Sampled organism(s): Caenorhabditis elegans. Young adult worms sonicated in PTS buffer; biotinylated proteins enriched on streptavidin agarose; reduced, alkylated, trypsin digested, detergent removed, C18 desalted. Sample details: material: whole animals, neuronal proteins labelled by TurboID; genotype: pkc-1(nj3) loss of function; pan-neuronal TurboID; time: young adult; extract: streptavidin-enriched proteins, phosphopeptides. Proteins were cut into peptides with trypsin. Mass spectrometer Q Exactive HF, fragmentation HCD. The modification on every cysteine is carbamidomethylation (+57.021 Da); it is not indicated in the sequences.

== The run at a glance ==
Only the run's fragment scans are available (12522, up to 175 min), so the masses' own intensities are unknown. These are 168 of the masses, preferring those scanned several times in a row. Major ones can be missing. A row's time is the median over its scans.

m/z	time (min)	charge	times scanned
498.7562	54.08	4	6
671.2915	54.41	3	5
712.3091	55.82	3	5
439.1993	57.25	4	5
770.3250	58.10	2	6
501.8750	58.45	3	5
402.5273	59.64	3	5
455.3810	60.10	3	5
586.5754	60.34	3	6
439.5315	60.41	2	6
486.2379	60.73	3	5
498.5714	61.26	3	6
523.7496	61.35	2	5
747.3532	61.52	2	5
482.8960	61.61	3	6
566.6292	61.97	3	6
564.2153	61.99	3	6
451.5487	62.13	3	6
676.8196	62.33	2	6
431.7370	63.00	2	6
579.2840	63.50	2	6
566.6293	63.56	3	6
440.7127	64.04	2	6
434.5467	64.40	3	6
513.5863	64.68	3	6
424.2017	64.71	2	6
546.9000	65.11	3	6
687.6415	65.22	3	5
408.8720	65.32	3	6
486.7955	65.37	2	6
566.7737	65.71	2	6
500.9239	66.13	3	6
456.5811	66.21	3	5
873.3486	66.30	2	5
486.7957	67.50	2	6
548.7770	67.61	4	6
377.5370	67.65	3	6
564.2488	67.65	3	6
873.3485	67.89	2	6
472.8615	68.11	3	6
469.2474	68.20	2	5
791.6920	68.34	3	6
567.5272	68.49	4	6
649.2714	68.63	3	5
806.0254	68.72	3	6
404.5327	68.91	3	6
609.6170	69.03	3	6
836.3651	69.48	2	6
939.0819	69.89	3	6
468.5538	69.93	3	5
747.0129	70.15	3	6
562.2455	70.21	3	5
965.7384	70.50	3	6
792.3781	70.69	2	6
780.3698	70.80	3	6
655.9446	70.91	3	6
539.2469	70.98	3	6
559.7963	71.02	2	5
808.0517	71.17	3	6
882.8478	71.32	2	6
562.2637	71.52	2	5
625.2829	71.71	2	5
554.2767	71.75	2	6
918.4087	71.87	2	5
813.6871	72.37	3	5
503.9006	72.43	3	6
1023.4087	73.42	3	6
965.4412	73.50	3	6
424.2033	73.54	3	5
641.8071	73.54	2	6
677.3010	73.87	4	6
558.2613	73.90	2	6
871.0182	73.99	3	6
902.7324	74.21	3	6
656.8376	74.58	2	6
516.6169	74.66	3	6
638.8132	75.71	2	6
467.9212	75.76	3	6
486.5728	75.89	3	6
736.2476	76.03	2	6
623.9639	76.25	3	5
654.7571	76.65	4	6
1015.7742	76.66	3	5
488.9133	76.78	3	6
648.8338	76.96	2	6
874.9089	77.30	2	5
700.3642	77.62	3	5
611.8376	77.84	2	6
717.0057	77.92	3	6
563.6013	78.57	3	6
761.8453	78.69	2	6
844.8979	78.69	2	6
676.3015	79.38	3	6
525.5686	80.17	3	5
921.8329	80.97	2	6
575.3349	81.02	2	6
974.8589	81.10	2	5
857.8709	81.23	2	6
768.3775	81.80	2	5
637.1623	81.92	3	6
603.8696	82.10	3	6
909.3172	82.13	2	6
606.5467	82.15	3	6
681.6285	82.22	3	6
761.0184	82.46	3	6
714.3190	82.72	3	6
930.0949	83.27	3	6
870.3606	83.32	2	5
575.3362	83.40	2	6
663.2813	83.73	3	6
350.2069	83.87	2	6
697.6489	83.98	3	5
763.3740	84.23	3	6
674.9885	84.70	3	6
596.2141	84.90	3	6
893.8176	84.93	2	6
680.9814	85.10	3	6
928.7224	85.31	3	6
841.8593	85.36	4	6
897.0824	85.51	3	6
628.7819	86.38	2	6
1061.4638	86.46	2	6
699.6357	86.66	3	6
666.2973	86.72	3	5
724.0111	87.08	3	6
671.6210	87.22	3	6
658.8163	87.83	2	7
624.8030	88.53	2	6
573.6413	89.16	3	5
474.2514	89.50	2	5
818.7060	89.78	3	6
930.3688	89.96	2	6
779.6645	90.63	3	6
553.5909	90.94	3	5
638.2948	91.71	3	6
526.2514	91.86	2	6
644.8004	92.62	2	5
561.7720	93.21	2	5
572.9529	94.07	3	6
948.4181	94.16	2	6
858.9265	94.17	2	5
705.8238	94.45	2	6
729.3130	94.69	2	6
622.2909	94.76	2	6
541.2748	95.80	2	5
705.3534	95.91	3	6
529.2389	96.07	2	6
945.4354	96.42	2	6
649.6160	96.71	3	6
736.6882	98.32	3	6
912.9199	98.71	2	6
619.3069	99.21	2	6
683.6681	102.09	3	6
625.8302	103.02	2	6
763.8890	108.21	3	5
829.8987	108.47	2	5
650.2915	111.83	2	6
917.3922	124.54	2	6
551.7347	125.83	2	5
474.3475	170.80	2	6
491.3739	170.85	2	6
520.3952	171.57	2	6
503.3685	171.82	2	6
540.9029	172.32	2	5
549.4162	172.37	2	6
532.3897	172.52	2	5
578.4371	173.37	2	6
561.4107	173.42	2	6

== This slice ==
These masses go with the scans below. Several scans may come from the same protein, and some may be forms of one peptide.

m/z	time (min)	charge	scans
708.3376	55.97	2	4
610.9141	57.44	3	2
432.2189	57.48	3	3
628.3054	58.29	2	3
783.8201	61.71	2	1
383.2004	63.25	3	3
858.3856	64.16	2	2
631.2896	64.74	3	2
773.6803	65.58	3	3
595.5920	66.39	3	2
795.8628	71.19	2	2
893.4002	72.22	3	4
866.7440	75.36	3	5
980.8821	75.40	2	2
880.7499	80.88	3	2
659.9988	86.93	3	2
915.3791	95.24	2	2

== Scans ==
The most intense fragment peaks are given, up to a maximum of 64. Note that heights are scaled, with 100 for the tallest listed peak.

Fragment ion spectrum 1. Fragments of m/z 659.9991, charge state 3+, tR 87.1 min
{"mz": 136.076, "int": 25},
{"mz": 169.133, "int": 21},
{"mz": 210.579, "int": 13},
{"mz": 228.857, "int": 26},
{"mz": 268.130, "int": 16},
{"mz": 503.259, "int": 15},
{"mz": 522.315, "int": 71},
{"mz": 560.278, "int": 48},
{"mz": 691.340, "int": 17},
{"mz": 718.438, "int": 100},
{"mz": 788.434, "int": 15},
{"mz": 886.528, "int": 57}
Annotated peaks: 522.32 (y(4)), 718.44 (y(6) +PV), 886.53 (y(8) +PA)
Possible identities:
1. ASTSS(+79.97)PPVPSTPAPVPHIR [very weak]
2. ASTSSPPVPST(+79.97)PAPVPHIR [very weak]
3. ASTS(+79.97)SPPVPSTPAPVPHIR [very weak]
4. AS(+79.97)TSSPPVPSTPAPVPHIR [very weak]

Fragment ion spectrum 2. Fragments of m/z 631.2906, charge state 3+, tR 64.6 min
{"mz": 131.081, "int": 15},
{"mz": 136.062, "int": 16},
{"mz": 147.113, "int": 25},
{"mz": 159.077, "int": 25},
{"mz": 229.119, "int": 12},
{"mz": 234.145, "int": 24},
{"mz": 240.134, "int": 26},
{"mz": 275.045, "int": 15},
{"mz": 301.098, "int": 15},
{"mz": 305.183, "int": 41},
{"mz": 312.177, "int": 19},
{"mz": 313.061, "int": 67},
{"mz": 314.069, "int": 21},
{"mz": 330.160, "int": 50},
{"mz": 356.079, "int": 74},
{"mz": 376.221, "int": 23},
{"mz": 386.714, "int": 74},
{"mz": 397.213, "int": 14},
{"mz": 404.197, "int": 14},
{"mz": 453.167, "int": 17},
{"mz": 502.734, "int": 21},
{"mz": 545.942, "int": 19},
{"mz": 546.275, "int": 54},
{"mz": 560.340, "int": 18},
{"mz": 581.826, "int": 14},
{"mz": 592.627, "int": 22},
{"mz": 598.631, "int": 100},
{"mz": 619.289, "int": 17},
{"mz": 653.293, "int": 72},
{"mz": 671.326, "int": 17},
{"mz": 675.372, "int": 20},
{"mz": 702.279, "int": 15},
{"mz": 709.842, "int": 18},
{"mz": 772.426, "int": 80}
Annotated peaks: 147.11 (y(1) +K), 234.15 (y(2) +S), 305.18 (y(3) +A), 376.22 (y(4) +A), 560.34 (y(6) +AI), 675.37 (y(7) +D), 772.43 (y(8) +P), 386.71 (y(8)^2), 159.08 (b(2) +SA), 702.28 (b(13)^2), 653.29 (b(13)-H3PO4^2), 709.84 (b(14)-H3PO4^2), 131.08 (a(2)), 598.63 (precursor-H3PO4^3)
Possible identities:
1. SASHDRT(+79.97)PSTPDAIAASK [weak]
2. SAS(+79.97)HDRTPSTPDAIAASK [very weak]
3. SASHDRTPST(+79.97)PDAIAASK [very weak]
4. SASHDRTPS(+79.97)TPDAIAASK [very weak]

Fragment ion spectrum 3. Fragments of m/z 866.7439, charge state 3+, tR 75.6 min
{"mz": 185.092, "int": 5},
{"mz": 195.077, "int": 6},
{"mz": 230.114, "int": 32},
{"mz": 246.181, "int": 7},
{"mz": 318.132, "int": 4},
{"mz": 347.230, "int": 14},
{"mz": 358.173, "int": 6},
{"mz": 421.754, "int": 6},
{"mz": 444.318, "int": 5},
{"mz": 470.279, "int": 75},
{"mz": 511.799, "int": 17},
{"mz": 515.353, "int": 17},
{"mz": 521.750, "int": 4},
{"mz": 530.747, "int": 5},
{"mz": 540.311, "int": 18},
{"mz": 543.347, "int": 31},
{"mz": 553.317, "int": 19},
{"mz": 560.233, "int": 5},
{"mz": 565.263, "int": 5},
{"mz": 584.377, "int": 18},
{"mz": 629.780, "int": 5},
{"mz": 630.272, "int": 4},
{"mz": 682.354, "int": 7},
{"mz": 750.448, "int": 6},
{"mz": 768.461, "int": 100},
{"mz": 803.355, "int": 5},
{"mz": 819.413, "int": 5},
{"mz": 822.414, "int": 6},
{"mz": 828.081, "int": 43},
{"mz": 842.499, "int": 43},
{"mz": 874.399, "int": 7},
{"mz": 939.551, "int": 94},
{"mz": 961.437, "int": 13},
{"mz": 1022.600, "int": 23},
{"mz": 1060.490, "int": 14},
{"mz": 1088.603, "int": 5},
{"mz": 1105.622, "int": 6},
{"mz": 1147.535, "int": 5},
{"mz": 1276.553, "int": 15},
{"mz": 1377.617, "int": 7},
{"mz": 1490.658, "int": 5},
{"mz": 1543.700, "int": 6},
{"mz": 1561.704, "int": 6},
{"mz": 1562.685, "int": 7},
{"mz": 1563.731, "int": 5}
Annotated peaks: 246.18 (y(2) +VK), 347.23 (y(3) +T), 543.35 (y(5) +PV), 842.50 (y(8) +PTT), 421.75 (y(8)^2), 939.55 (y(9) +P), 470.28 (y(9)^2), 819.41 (y(15)^2), 230.11 (b(2) +TQ), 358.17 (b(3) +Q), 560.23 (b(5) +SD), 803.36 (b(7) +KD), 874.40 (b(8) +A), 961.44 (b(9) +S), 1060.49 (b(10) +V), 530.75 (b(10)^2), 1147.54 (b(11) +S), 1276.55 (b(12) +E), 1377.62 (b(13) +T), 1022.60 (y(10)-H3PO4), 511.80 (y(10)-H3PO4^2), 521.75 (b(10)-H2O^2), 565.26 (b(11)-H2O^2), 629.78 (b(12)-H2O^2), 630.27 (b(12)-NH3^2), 1561.70 (b(15)-H3PO4), 318.13 (int(SET))
Possible identities:
1. TQQSDKDASVSETTT(+79.97)PPTTPVTVK [strong]

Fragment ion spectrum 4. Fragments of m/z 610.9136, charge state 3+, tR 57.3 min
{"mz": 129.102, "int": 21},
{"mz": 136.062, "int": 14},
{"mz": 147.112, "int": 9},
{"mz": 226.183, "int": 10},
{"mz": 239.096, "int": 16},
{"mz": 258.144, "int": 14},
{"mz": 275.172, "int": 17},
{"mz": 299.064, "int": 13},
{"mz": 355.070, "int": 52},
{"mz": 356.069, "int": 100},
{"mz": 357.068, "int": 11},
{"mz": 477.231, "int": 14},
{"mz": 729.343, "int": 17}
Annotated peaks: 147.11 (y(1) +K), 275.17 (y(2) +Q), 477.23 (y(4) +SD), 729.34 (b(6)), 129.10 (y(1)-H2O), 258.14 (y(2)-NH3)
Possible identities:
1. KVEENEVS(+79.97)DDESDQK [strong]

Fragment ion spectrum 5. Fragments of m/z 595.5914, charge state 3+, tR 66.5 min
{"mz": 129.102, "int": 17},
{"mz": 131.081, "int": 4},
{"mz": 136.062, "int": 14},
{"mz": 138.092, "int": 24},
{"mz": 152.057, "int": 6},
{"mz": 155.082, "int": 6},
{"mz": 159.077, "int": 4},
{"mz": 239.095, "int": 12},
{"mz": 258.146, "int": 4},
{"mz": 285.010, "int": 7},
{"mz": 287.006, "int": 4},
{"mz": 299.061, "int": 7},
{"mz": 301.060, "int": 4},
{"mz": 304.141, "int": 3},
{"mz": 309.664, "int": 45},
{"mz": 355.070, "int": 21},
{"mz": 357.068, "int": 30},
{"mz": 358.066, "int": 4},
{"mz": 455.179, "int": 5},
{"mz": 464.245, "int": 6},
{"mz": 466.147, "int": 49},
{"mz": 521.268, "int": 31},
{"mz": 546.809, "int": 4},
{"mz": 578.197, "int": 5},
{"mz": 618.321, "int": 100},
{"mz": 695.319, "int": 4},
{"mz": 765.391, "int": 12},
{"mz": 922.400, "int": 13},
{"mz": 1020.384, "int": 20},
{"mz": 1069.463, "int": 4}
Annotated peaks: 464.25 (y(4)), 521.27 (y(5) +G), 618.32 (y(6) +P), 309.66 (y(6)^2), 765.39 (y(7) +F), 159.08 (b(2) +SA), 1020.38 (b(10)), 922.40 (b(10)-H3PO4), 1069.46 (b(11)-H3PO4), 131.08 (a(2)), 155.08 (int(PG))
Possible identities:
1. SAS(+79.97)PHSTSGQFPGTSTR [weak]
2. SASPHSTS(+79.97)GQFPGTSTR [very weak]
3. SASPHS(+79.97)TSGQFPGTSTR [very weak]
4. SASPHST(+79.97)SGQFPGTSTR [very weak]

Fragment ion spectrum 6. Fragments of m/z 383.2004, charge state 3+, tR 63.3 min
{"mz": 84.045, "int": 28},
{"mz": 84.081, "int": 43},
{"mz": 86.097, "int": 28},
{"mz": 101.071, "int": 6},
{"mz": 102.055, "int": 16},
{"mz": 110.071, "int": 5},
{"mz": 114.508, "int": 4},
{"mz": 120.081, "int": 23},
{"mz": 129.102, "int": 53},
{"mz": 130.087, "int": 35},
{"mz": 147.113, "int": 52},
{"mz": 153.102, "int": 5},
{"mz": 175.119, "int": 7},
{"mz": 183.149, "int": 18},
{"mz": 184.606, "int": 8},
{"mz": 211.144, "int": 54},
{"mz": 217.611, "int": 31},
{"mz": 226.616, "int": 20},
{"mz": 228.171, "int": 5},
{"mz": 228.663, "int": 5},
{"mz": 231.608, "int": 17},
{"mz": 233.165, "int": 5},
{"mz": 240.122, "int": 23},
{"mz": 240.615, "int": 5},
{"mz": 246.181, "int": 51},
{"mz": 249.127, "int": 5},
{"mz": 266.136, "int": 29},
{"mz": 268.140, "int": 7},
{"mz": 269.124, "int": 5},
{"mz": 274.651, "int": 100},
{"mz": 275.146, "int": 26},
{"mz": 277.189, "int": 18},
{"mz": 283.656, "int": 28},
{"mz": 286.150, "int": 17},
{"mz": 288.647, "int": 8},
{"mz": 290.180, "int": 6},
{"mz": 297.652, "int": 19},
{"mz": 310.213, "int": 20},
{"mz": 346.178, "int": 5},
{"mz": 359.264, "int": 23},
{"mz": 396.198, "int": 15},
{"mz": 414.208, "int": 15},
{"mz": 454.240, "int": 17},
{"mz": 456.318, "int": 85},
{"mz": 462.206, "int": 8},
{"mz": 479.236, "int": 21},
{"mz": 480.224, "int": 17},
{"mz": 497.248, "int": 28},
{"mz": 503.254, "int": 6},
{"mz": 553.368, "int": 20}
Annotated peaks: 147.11 (y(1) +K), 246.18 (y(2) +V), 359.26 (y(3) +L), 456.32 (y(4) +P), 228.66 (y(4)^2), 553.37 (y(5) +P), 277.19 (y(5)^2), 286.15 (b(2) +ER), 414.21 (b(3) +Q), 129.10 (y(1)-H2O), 130.09 (y(1)-NH3), 228.17 (y(2)-H2O), 268.14 (b(2)-H2O), 269.12 (b(2)-NH3), 396.20 (b(3)-H2O), 497.25 (b(4)-H3PO4), 249.13 (b(4)-H3PO4^2), 297.65 (b(5)-H3PO4^2), 346.18 (b(6)-H3PO4^2), 102.06 (a(1)), 183.15 (int(PL-CO)), 211.14 (int(PL)), 310.21 (int(PLV)), 84.05 (immonium E-H2O), 84.08 (immonium K-NH3), 86.10 (immonium L/I), 101.07 (immonium Q)
Possible identities:
1. ERQT(+79.97)PPLVK [very strong]

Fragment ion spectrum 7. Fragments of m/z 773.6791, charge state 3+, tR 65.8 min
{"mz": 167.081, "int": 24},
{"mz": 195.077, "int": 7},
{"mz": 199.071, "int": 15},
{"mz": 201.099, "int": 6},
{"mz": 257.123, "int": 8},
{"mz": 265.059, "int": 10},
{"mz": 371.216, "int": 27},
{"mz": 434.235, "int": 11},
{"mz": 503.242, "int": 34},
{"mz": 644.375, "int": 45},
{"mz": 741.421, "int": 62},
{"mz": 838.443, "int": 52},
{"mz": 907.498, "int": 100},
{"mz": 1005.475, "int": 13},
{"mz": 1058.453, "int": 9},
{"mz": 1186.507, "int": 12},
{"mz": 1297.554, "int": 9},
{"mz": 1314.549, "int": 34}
Annotated peaks: 434.24 (y(4)), 644.38 (y(6) +PL), 741.42 (y(7) +P), 371.22 (y(7)^2), 1005.48 (y(9) +PS(+79.97)), 503.24 (y(9)^2), 1058.45 (b(10)), 1186.51 (b(11) +Q), 1314.55 (b(12) +Q), 907.50 (y(9)-H3PO4), 199.07 (b(2)-H2O), 1297.55 (b(12)-NH3), 257.12 (int(QQ)), 265.06 (int(PS(+79.97)))
Possible identities:
1. ESTSEAHSTQQQPS(+79.97)PPLTSAR [strong]

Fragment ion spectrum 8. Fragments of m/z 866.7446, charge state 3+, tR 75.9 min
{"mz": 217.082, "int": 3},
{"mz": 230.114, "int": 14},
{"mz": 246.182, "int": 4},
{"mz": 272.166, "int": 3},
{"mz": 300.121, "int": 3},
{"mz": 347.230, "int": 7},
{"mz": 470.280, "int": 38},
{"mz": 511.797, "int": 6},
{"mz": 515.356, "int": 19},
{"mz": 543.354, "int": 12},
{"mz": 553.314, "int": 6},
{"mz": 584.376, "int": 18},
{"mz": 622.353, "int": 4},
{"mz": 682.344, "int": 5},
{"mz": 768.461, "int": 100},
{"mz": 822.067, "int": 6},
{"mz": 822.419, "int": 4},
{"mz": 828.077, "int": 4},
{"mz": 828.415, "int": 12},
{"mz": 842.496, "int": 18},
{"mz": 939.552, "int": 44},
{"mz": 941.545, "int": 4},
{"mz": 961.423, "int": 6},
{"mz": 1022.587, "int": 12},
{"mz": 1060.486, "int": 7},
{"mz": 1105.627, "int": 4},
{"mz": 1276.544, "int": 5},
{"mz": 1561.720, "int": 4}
Same precursor as scan 3 and at about the same time. Shared peaks include scan 3's b(9), b(10), y(2), y(3), y(5), y(8), y(9) and y(9)^2.
Annotated peaks: 246.18 (y(2) +VK), 347.23 (y(3) +T), 543.35 (y(5) +PV), 842.50 (y(8) +PTT), 939.55 (y(9) +P), 470.28 (y(9)^2), 230.11 (b(2) +TQ), 961.42 (b(9)), 1060.49 (b(10) +V), 1022.59 (y(10)-H3PO4), 511.80 (y(10)-H3PO4^2), 1561.72 (b(15)-H3PO4), 217.08 (int(SE))
Possible identities:
1. TQQSDKDASVSETTT(+79.97)PPTTPVTVK [moderate]
2. TQQSDKDASVSET(+79.97)TTPPTTPVTVK [very weak]
3. TQQSDKDASVS(+79.97)ETTTPPTTPVTVK [very weak]

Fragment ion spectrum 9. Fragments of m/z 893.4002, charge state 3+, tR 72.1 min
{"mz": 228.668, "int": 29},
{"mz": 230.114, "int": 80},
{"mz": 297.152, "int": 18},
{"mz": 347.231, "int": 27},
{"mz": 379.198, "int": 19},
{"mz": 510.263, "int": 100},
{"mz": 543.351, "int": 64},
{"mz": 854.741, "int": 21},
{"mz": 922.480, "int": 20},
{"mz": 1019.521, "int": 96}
Annotated peaks: 347.23 (y(3) +TVK), 543.35 (y(5) +PV), 1019.52 (y(9)), 510.26 (y(9)^2), 230.11 (b(2) +TQ)
Possible identities:
1. TQQSDKDAS(+79.97)VSETTTPPTT(+79.97)PVTVK [very weak]
2. TQQS(+79.97)DKDASVSETTTPPTT(+79.97)PVTVK [very weak]
3. TQQSDKDASVS(+79.97)ETTTPPTT(+79.97)PVTVK [very weak]
4. TQQSDKDASVSET(+79.97)TTPPTT(+79.97)PVTVK [very weak]

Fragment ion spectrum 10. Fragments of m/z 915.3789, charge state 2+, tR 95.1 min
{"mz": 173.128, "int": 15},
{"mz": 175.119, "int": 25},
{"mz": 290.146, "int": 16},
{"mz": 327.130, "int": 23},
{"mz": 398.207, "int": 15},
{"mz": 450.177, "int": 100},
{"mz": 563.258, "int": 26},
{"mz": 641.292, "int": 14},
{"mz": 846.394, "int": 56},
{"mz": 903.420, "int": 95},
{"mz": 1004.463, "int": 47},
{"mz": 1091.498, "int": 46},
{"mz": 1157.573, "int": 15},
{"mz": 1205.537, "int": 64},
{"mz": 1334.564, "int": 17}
Annotated peaks: 175.12 (y(1) +R), 290.15 (y(2) +D), 450.18 (y(3) +C), 563.26 (y(4) +I), 846.39 (y(6) +PW), 903.42 (y(7) +G), 1004.46 (y(8) +T), 1091.50 (y(9) +S), 1205.54 (y(10) +N), 398.21 (b(4)-H3PO4), 641.29 (b(6)-H3PO4), 173.13 (a(2))
Possible identities:
1. SIS(+79.97)QENSTGPWICDR [weak]
2. S(+79.97)ISQENSTGPWICDR [very weak]

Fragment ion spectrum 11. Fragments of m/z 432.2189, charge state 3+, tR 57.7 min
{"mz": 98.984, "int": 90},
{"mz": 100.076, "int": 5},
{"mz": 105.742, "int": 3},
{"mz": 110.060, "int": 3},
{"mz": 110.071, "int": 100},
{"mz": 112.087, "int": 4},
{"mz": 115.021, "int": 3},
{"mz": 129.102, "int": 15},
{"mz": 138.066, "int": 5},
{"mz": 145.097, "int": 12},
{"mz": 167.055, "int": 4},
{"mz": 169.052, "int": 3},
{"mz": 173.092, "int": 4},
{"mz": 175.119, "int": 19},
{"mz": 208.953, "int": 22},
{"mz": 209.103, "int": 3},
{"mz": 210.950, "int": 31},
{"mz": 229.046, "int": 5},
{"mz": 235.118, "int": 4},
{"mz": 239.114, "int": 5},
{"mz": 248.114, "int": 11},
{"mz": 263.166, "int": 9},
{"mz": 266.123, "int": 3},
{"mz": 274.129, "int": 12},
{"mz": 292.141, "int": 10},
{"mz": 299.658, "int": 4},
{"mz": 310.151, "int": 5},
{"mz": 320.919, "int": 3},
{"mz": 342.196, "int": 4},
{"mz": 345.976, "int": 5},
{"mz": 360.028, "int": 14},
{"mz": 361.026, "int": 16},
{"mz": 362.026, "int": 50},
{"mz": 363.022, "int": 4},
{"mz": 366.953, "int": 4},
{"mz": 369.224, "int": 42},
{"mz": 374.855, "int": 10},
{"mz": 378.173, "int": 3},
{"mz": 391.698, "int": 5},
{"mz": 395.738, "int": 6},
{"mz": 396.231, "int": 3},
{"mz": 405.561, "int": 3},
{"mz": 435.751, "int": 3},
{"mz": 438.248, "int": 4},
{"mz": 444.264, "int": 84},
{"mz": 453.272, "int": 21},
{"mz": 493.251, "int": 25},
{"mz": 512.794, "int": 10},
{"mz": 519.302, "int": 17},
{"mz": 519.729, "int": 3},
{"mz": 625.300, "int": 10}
Annotated peaks: 175.12 (y(1) +R), 369.22 (y(3) +PP), 493.25 (y(8)^2), 374.86 (y(9)^3 +H), 173.09 (b(2) +AT), 310.15 (b(3) +H), 438.25 (y(4)-H3PO4), 395.74 (y(7)-H3PO4^2), 444.26 (y(8)-H3PO4^2), 512.79 (y(9)-H3PO4^2), 292.14 (b(3)-H2O), 145.10 (a(2)), 235.12 (int(HP)), 239.11 (int(TH)), 110.07 (immonium H), 112.09 (immonium R-NH3)
Possible identities:
1. ATHPPVRS(+79.97)PPR [very strong]

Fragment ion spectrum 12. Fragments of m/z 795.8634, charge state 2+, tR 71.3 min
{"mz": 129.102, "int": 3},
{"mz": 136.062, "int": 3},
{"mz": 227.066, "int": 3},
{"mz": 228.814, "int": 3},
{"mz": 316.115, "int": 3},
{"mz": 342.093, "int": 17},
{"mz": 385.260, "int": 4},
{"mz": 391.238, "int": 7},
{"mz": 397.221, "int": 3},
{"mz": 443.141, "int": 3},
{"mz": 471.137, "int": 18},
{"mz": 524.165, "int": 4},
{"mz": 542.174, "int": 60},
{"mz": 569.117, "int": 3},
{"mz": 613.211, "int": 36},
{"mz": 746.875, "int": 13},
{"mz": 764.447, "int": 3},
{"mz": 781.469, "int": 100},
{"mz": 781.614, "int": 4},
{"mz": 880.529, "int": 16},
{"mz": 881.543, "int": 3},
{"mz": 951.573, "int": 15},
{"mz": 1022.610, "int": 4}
Annotated peaks: 385.26 (y(3) +PIR), 781.47 (y(7)), 391.24 (y(7)^2), 880.53 (y(8) +V), 951.57 (y(9) +A), 1022.61 (y(10) +A), 569.12 (b(4)), 764.45 (y(7)-NH3), 227.07 (b(2)-H3PO4), 342.09 (b(3)-H3PO4), 471.14 (b(4)-H3PO4), 542.17 (b(5)-H3PO4), 613.21 (b(6)-H3PO4), 746.88 (precursor-H3PO4^2), 316.12 (int(DEA)), 397.22 (int(PGNK))
Possible identities:
1. (+42.01)-S(+79.97)DDEAAVPGNKPIR [very strong]

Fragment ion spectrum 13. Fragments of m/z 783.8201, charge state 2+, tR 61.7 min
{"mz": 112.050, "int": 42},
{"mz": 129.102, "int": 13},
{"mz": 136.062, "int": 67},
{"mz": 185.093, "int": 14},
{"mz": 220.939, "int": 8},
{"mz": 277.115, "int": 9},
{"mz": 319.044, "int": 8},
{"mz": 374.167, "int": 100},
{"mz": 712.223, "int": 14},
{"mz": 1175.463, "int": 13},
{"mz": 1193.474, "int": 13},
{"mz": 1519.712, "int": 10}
Annotated peaks: 277.12 (y(3) +SGN), 374.17 (y(4) +P), 712.22 (b(5)), 1193.47 (b(10)), 1175.46 (b(10)-H2O), 185.09 (int(PS))
Possible identities:
1. RNS(+79.97)CNPPSTVPSGN [weak]

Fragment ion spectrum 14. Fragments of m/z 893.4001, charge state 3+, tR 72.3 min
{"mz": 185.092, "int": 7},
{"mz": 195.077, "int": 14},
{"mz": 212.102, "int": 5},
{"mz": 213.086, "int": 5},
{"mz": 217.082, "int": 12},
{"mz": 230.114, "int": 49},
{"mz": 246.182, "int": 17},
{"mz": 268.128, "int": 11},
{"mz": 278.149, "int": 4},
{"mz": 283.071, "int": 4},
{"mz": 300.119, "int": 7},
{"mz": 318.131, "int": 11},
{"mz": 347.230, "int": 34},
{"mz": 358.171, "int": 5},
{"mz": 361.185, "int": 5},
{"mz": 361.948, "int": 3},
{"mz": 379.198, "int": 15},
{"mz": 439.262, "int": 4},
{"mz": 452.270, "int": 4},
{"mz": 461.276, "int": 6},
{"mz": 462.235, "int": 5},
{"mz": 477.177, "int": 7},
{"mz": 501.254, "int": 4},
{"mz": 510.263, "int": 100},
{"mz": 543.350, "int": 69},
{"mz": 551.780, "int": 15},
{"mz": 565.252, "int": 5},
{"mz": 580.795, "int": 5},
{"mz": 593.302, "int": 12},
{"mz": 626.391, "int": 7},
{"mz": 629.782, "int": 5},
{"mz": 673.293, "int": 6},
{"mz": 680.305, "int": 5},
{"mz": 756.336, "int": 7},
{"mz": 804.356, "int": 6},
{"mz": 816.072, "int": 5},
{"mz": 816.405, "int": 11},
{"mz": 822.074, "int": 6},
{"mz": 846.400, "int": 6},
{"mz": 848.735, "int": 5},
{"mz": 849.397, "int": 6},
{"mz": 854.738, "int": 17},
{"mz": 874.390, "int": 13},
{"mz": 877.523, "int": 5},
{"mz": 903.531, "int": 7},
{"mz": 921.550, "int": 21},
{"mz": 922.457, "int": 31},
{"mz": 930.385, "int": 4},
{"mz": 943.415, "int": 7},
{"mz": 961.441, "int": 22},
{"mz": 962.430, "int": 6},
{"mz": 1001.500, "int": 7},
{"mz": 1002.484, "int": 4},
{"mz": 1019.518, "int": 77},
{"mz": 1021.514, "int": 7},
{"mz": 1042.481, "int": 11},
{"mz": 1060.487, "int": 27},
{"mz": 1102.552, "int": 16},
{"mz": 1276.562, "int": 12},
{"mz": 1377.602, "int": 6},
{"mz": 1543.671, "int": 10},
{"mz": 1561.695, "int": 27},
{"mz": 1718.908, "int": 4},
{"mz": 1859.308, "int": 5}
Against scan 3, the neutral mass is about 79.97 Da heavier. Recurring here: scan 3's b(3), b(8), b(10), b(12), b(13), y(2), y(3) and y(5). Shifted by that mass, divided by the ion's charge: scan 3's y(8) to 922.46, y(9) to 1019.52, y(9)^2 to 510.26.
Annotated peaks: 246.18 (y(2) +VK), 347.23 (y(3) +T), 543.35 (y(5) +PV), 922.46 (y(8) +PTT(+79.97)), 1019.52 (y(9) +P), 510.26 (y(9)^2), 230.11 (b(2) +TQ), 358.17 (b(3) +Q), 874.39 (b(8)), 1060.49 (b(10) +SV), 1276.56 (b(12) +SE), 1377.60 (b(13) +T), 626.39 (y(6)-H3PO4), 921.55 (y(9)-H3PO4), 1001.50 (y(9)-H2O), 1002.48 (y(9)-NH3), 461.28 (y(9)-H3PO4^2), 501.25 (y(9)-H2O^2), 1102.55 (y(10)-H3PO4), 551.78 (y(10)-H3PO4^2), 212.10 (b(2)-H2O), 213.09 (b(2)-NH3), 943.42 (b(9)-H2O), 1042.48 (b(10)-H2O), 565.25 (b(11)-H2O^2), 629.78 (b(12)-H2O^2), 680.31 (b(13)-H2O^2), 1561.70 (b(15)-H3PO4), 846.40 (a(8)), 217.08 (int(SE)), 283.07 (int(TT(+79.97))), 300.12 (int(SET-H2O)), 318.13 (int(SET)), 477.18 (int(TT(+79.97)PP)), 673.29 (int(PPTT(+79.97)PV))
Possible identities:
1. TQQSDKDASVSETTT(+79.97)PPTT(+79.97)PVTVK [weak]
2. TQQSDKDASVS(+79.97)ETTTPPTT(+79.97)PVTVK [very weak]
3. TQQSDKDASVSET(+79.97)TTPPTT(+79.97)PVTVK [very weak]

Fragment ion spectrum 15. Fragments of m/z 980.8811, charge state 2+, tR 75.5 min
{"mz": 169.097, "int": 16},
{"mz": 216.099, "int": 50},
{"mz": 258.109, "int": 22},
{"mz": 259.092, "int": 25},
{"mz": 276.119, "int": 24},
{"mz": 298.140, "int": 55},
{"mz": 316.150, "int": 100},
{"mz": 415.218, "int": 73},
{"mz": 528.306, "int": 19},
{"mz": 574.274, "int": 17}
Annotated peaks: 276.12 (y(2) +QE), 316.15 (b(3) +VSE), 415.22 (b(4) +V), 528.31 (b(5) +I), 258.11 (y(2)-H2O), 259.09 (y(2)-NH3), 169.10 (b(2)-H2O), 298.14 (b(3)-H2O), 216.10 (int(SQ))
Possible identities:
1. VSEVIQTEEDS(+79.97)ADDSQE [weak]
2. VSEVIQT(+79.97)EEDSADDSQE [very weak]
3. VSEVIQTEEDSADDS(+79.97)QE [very weak]

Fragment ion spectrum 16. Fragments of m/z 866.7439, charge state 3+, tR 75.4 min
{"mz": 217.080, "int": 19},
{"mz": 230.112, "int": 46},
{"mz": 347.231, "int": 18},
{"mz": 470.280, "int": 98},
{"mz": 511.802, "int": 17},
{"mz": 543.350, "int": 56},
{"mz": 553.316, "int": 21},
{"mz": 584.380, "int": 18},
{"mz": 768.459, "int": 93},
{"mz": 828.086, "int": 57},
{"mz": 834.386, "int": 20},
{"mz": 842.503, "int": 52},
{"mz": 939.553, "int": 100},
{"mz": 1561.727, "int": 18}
Annotated peaks: 347.23 (y(3) +TVK), 543.35 (y(5) +PV), 842.50 (y(8) +PTT), 939.55 (y(9) +P), 470.28 (y(9)^2), 230.11 (b(2) +TQ), 511.80 (y(10)-H3PO4^2), 217.08 (int(SE))
Possible identities:
1. TQQSDKDASVSETTT(+79.97)PPTTPVTVK [very weak]
2. TQQS(+79.97)DKDASVSETTTPPTTPVTVK [very weak]
3. TQQSDKDAS(+79.97)VSETTTPPTTPVTVK [very weak]
4. TQQSDKDASVS(+79.97)ETTTPPTTPVTVK [very weak]

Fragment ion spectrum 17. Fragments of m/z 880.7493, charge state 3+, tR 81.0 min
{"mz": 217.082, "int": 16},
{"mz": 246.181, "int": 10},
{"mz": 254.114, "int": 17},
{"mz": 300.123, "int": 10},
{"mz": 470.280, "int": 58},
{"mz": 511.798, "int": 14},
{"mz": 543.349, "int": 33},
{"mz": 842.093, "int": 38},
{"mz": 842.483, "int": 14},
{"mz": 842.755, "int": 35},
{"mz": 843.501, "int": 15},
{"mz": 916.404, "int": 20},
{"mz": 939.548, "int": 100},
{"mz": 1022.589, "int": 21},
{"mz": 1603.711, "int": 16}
Compared with scan 3, the neutral mass is about 42.02 Da heavier. Shared peaks include scan 3's y(2), y(5), y(8), y(9) and y(9)^2. Shifted by that mass: scan 3's b(8) to 916.40.
Annotated peaks: 246.18 (y(2) +VK), 543.35 (y(5) +PVT), 842.48 (y(8) +PTT), 939.55 (y(9) +P), 470.28 (y(9)^2), 916.40 (b(8)), 1022.59 (y(10)-H3PO4), 511.80 (y(10)-H3PO4^2), 254.11 (b(2)-H2O), 1603.71 (b(15)-H3PO4), 217.08 (int(SE))
Possible identities:
1. (+42.01)-TQQSDKDASVSETTT(+79.97)PPTTPVTVK [moderate]
2. (+42.01)-TQQSDKDAS(+79.97)VSETTTPPTTPVTVK [very weak]

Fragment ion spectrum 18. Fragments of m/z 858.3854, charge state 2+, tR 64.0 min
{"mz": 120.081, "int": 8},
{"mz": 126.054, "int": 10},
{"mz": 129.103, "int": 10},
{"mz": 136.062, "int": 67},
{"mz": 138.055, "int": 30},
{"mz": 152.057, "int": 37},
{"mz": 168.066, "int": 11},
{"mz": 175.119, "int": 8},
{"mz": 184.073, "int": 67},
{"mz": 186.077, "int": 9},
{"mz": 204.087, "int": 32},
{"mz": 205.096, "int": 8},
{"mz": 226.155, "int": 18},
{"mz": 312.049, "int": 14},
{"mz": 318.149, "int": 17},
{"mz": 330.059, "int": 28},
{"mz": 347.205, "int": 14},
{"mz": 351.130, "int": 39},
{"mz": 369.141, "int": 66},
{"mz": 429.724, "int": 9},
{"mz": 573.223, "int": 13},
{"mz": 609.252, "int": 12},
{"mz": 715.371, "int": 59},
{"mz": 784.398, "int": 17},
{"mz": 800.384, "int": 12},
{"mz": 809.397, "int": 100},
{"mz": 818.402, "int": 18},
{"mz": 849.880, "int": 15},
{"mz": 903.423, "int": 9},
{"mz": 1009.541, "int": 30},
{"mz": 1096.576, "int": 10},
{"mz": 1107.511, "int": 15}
Annotated peaks: 175.12 (y(1) +R), 347.21 (y(3) +AT), 715.37 (y(7)), 1107.51 (y(10) +PKS(+79.97)), 205.10 (b(2) +FG), 609.25 (b(6)), 784.40 (y(8)-H3PO4), 1009.54 (y(10)-H3PO4), 1096.58 (y(11)-H3PO4), 903.42 (b(9)-H3PO4), 809.40 (precursor-H3PO4^2), 849.88 (precursor-NH3^2), 120.08 (immonium F)
Possible identities:
1. FGSETSPKS(+79.97)PAAEATR [strong]

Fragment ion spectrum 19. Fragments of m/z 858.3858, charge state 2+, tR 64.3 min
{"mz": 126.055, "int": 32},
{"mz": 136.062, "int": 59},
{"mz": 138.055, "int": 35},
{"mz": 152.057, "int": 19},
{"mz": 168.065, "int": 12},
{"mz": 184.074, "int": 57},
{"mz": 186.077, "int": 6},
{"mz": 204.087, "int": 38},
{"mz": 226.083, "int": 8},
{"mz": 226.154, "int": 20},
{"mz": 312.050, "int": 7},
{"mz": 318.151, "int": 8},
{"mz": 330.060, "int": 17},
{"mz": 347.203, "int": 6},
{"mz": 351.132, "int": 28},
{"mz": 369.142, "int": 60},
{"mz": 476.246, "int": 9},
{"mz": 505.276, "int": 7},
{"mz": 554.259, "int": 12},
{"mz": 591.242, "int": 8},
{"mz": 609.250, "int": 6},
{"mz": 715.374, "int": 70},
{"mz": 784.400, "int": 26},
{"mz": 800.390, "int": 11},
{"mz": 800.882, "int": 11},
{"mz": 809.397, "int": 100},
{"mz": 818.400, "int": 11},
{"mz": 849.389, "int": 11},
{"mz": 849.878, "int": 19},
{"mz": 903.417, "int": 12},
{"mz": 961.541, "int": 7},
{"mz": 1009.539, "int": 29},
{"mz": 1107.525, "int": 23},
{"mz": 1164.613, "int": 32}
The same precursor as scan 18 and at about the same time. Recurring here: that scan's b(6), y(3), y(7) and y(10).
Annotated peaks: 347.20 (y(3) +ATR), 476.25 (y(4) +E), 715.37 (y(7) +PAA), 1107.53 (y(10) +PKS(+79.97)), 554.26 (y(10)^2), 609.25 (b(6)), 784.40 (y(8)-H3PO4), 1009.54 (y(10)-H3PO4), 505.28 (y(10)-H3PO4^2), 591.24 (b(6)-H2O), 903.42 (b(9)-H3PO4), 809.40 (precursor-H3PO4^2), 849.88 (precursor-NH3^2), 226.15 (int(PK))
Possible identities:
1. FGSETSPKS(+79.97)PAAEATR [strong]

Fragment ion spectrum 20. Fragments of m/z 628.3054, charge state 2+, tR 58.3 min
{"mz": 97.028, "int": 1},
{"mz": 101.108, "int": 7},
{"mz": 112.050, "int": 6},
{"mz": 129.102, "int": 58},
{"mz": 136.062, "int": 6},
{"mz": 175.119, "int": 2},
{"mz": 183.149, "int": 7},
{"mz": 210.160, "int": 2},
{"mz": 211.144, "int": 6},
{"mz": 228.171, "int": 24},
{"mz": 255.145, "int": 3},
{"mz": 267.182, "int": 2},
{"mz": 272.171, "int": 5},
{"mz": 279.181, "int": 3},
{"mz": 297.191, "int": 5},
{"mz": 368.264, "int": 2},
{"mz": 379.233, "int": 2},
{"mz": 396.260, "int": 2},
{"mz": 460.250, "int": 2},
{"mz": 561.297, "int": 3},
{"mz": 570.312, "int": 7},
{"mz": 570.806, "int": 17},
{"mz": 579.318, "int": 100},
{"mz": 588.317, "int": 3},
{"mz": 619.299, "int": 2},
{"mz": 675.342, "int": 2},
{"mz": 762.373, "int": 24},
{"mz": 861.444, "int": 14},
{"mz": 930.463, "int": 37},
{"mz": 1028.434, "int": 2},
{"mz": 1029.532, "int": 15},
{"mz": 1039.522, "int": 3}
Annotated peaks: 175.12 (y(1) +R), 272.17 (y(2) +P), 460.25 (y(4) +TS), 561.30 (y(5) +T), 675.34 (y(6) +N), 762.37 (y(7) +S), 861.44 (y(8) +V), 1028.43 (y(9) +S(+79.97)), 228.17 (b(2) +KV), 255.15 (y(2)-NH3), 930.46 (y(9)-H3PO4), 1029.53 (y(10)-H3PO4), 210.16 (b(2)-H2O), 211.14 (b(2)-NH3), 297.19 (b(3)-H3PO4), 396.26 (b(4)-H3PO4), 101.11 (a(1)), 579.32 (precursor-H3PO4^2), 619.30 (precursor-H2O^2)
Possible identities:
1. KVS(+79.97)VSNTTSPR [very strong]

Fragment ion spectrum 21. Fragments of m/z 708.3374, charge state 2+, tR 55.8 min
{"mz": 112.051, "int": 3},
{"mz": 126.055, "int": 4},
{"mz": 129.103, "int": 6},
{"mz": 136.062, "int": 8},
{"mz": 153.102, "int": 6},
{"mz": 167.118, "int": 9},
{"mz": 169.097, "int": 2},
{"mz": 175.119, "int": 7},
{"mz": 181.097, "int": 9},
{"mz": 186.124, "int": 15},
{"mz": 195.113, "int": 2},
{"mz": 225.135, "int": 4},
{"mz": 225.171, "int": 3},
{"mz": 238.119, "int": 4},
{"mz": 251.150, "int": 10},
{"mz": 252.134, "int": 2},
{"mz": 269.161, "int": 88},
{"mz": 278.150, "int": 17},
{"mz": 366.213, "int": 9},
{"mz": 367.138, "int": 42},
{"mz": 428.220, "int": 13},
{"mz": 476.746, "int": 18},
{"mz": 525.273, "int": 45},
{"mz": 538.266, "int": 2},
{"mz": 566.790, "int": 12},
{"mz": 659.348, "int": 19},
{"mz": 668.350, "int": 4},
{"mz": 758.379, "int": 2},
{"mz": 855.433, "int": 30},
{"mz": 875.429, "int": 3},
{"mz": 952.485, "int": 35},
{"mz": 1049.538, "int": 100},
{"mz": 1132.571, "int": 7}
Annotated peaks: 175.12 (y(1) +R), 758.38 (y(6)), 855.43 (y(7) +P), 428.22 (y(7)^2), 952.49 (y(8) +P), 476.75 (y(8)^2), 1049.54 (y(9) +P), 525.27 (y(9)^2), 186.12 (b(2) +KG), 367.14 (b(3) +T(+79.97)), 1132.57 (y(10)-H3PO4), 566.79 (y(10)-H3PO4^2), 169.10 (b(2)-NH3), 269.16 (b(3)-H3PO4), 366.21 (b(4)-H3PO4), 659.35 (precursor-H3PO4^2), 167.12 (int(PP-CO)), 195.11 (int(PP))
Possible identities:
1. KGT(+79.97)PPPPTQQER [very strong]

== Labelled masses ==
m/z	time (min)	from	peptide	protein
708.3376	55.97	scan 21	KGT(+79.97)PPPPTQQER	tcer-1
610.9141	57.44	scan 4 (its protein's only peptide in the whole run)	KVEENEVS(+79.97)DDESDQK	Serum response factor-binding protein 1 (G5EFM7) (rests on one peptide)
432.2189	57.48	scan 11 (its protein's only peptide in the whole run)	ATHPPVRS(+79.97)PPR	ccb-1 (rests on one peptide)
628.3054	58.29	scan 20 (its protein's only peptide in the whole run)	KVS(+79.97)VSNTTSPR	inso-1 (rests on one peptide)
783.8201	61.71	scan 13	RNS(+79.97)CNPPSTVPSGN (uncertain)	glb-29, if the peptide is right
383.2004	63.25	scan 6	ERQT(+79.97)PPLVK	glb-29
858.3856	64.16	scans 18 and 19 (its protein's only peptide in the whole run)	FGSETSPKS(+79.97)PAAEATR	glel-1 (rests on one peptide)
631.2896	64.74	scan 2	SASHDRT(+79.97)PSTPDAIAASK (site uncertain)	Zf-C3H1 domain-containing protein (Q93763)
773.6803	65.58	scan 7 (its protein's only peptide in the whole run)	ESTSEAHSTQQQPS(+79.97)PPLTSAR	eat-17 (rests on one peptide)
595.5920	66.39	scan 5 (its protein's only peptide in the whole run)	SAS(+79.97)PHSTSGQFPGTSTR (site uncertain)	DUF4210 domain-containing protein (Q17412) (rests on one peptide)
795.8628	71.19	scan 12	(+42.01)-S(+79.97)DDEAAVPGNKPIR	syf-3
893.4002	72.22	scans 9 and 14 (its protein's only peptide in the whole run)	TQQSDKDASVSETTT(+79.97)PPTT(+79.97)PVTVK (site uncertain)	lelo-1 (rests on one peptide)
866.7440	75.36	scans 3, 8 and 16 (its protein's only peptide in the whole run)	TQQSDKDASVSETTT(+79.97)PPTTPVTVK	lelo-1 (rests on one peptide)
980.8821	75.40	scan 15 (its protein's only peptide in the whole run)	VSEVIQTEEDS(+79.97)ADDSQE (site uncertain)	emc-5 (rests on one peptide)
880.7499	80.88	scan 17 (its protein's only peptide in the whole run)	(+42.01)-TQQSDKDASVSETTT(+79.97)PPTTPVTVK (uncertain)	lelo-1, if the peptide is right (rests on one peptide)
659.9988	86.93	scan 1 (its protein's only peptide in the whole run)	ASTSS(+79.97)PPVPSTPAPVPHIR (only a guess)	blos-2, if the peptide is right (rests on one peptide)
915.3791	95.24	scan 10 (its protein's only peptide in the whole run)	SIS(+79.97)QENSTGPWICDR (site uncertain)	RanBP2-type domain-containing protein (Q9N582) (rests on one peptide)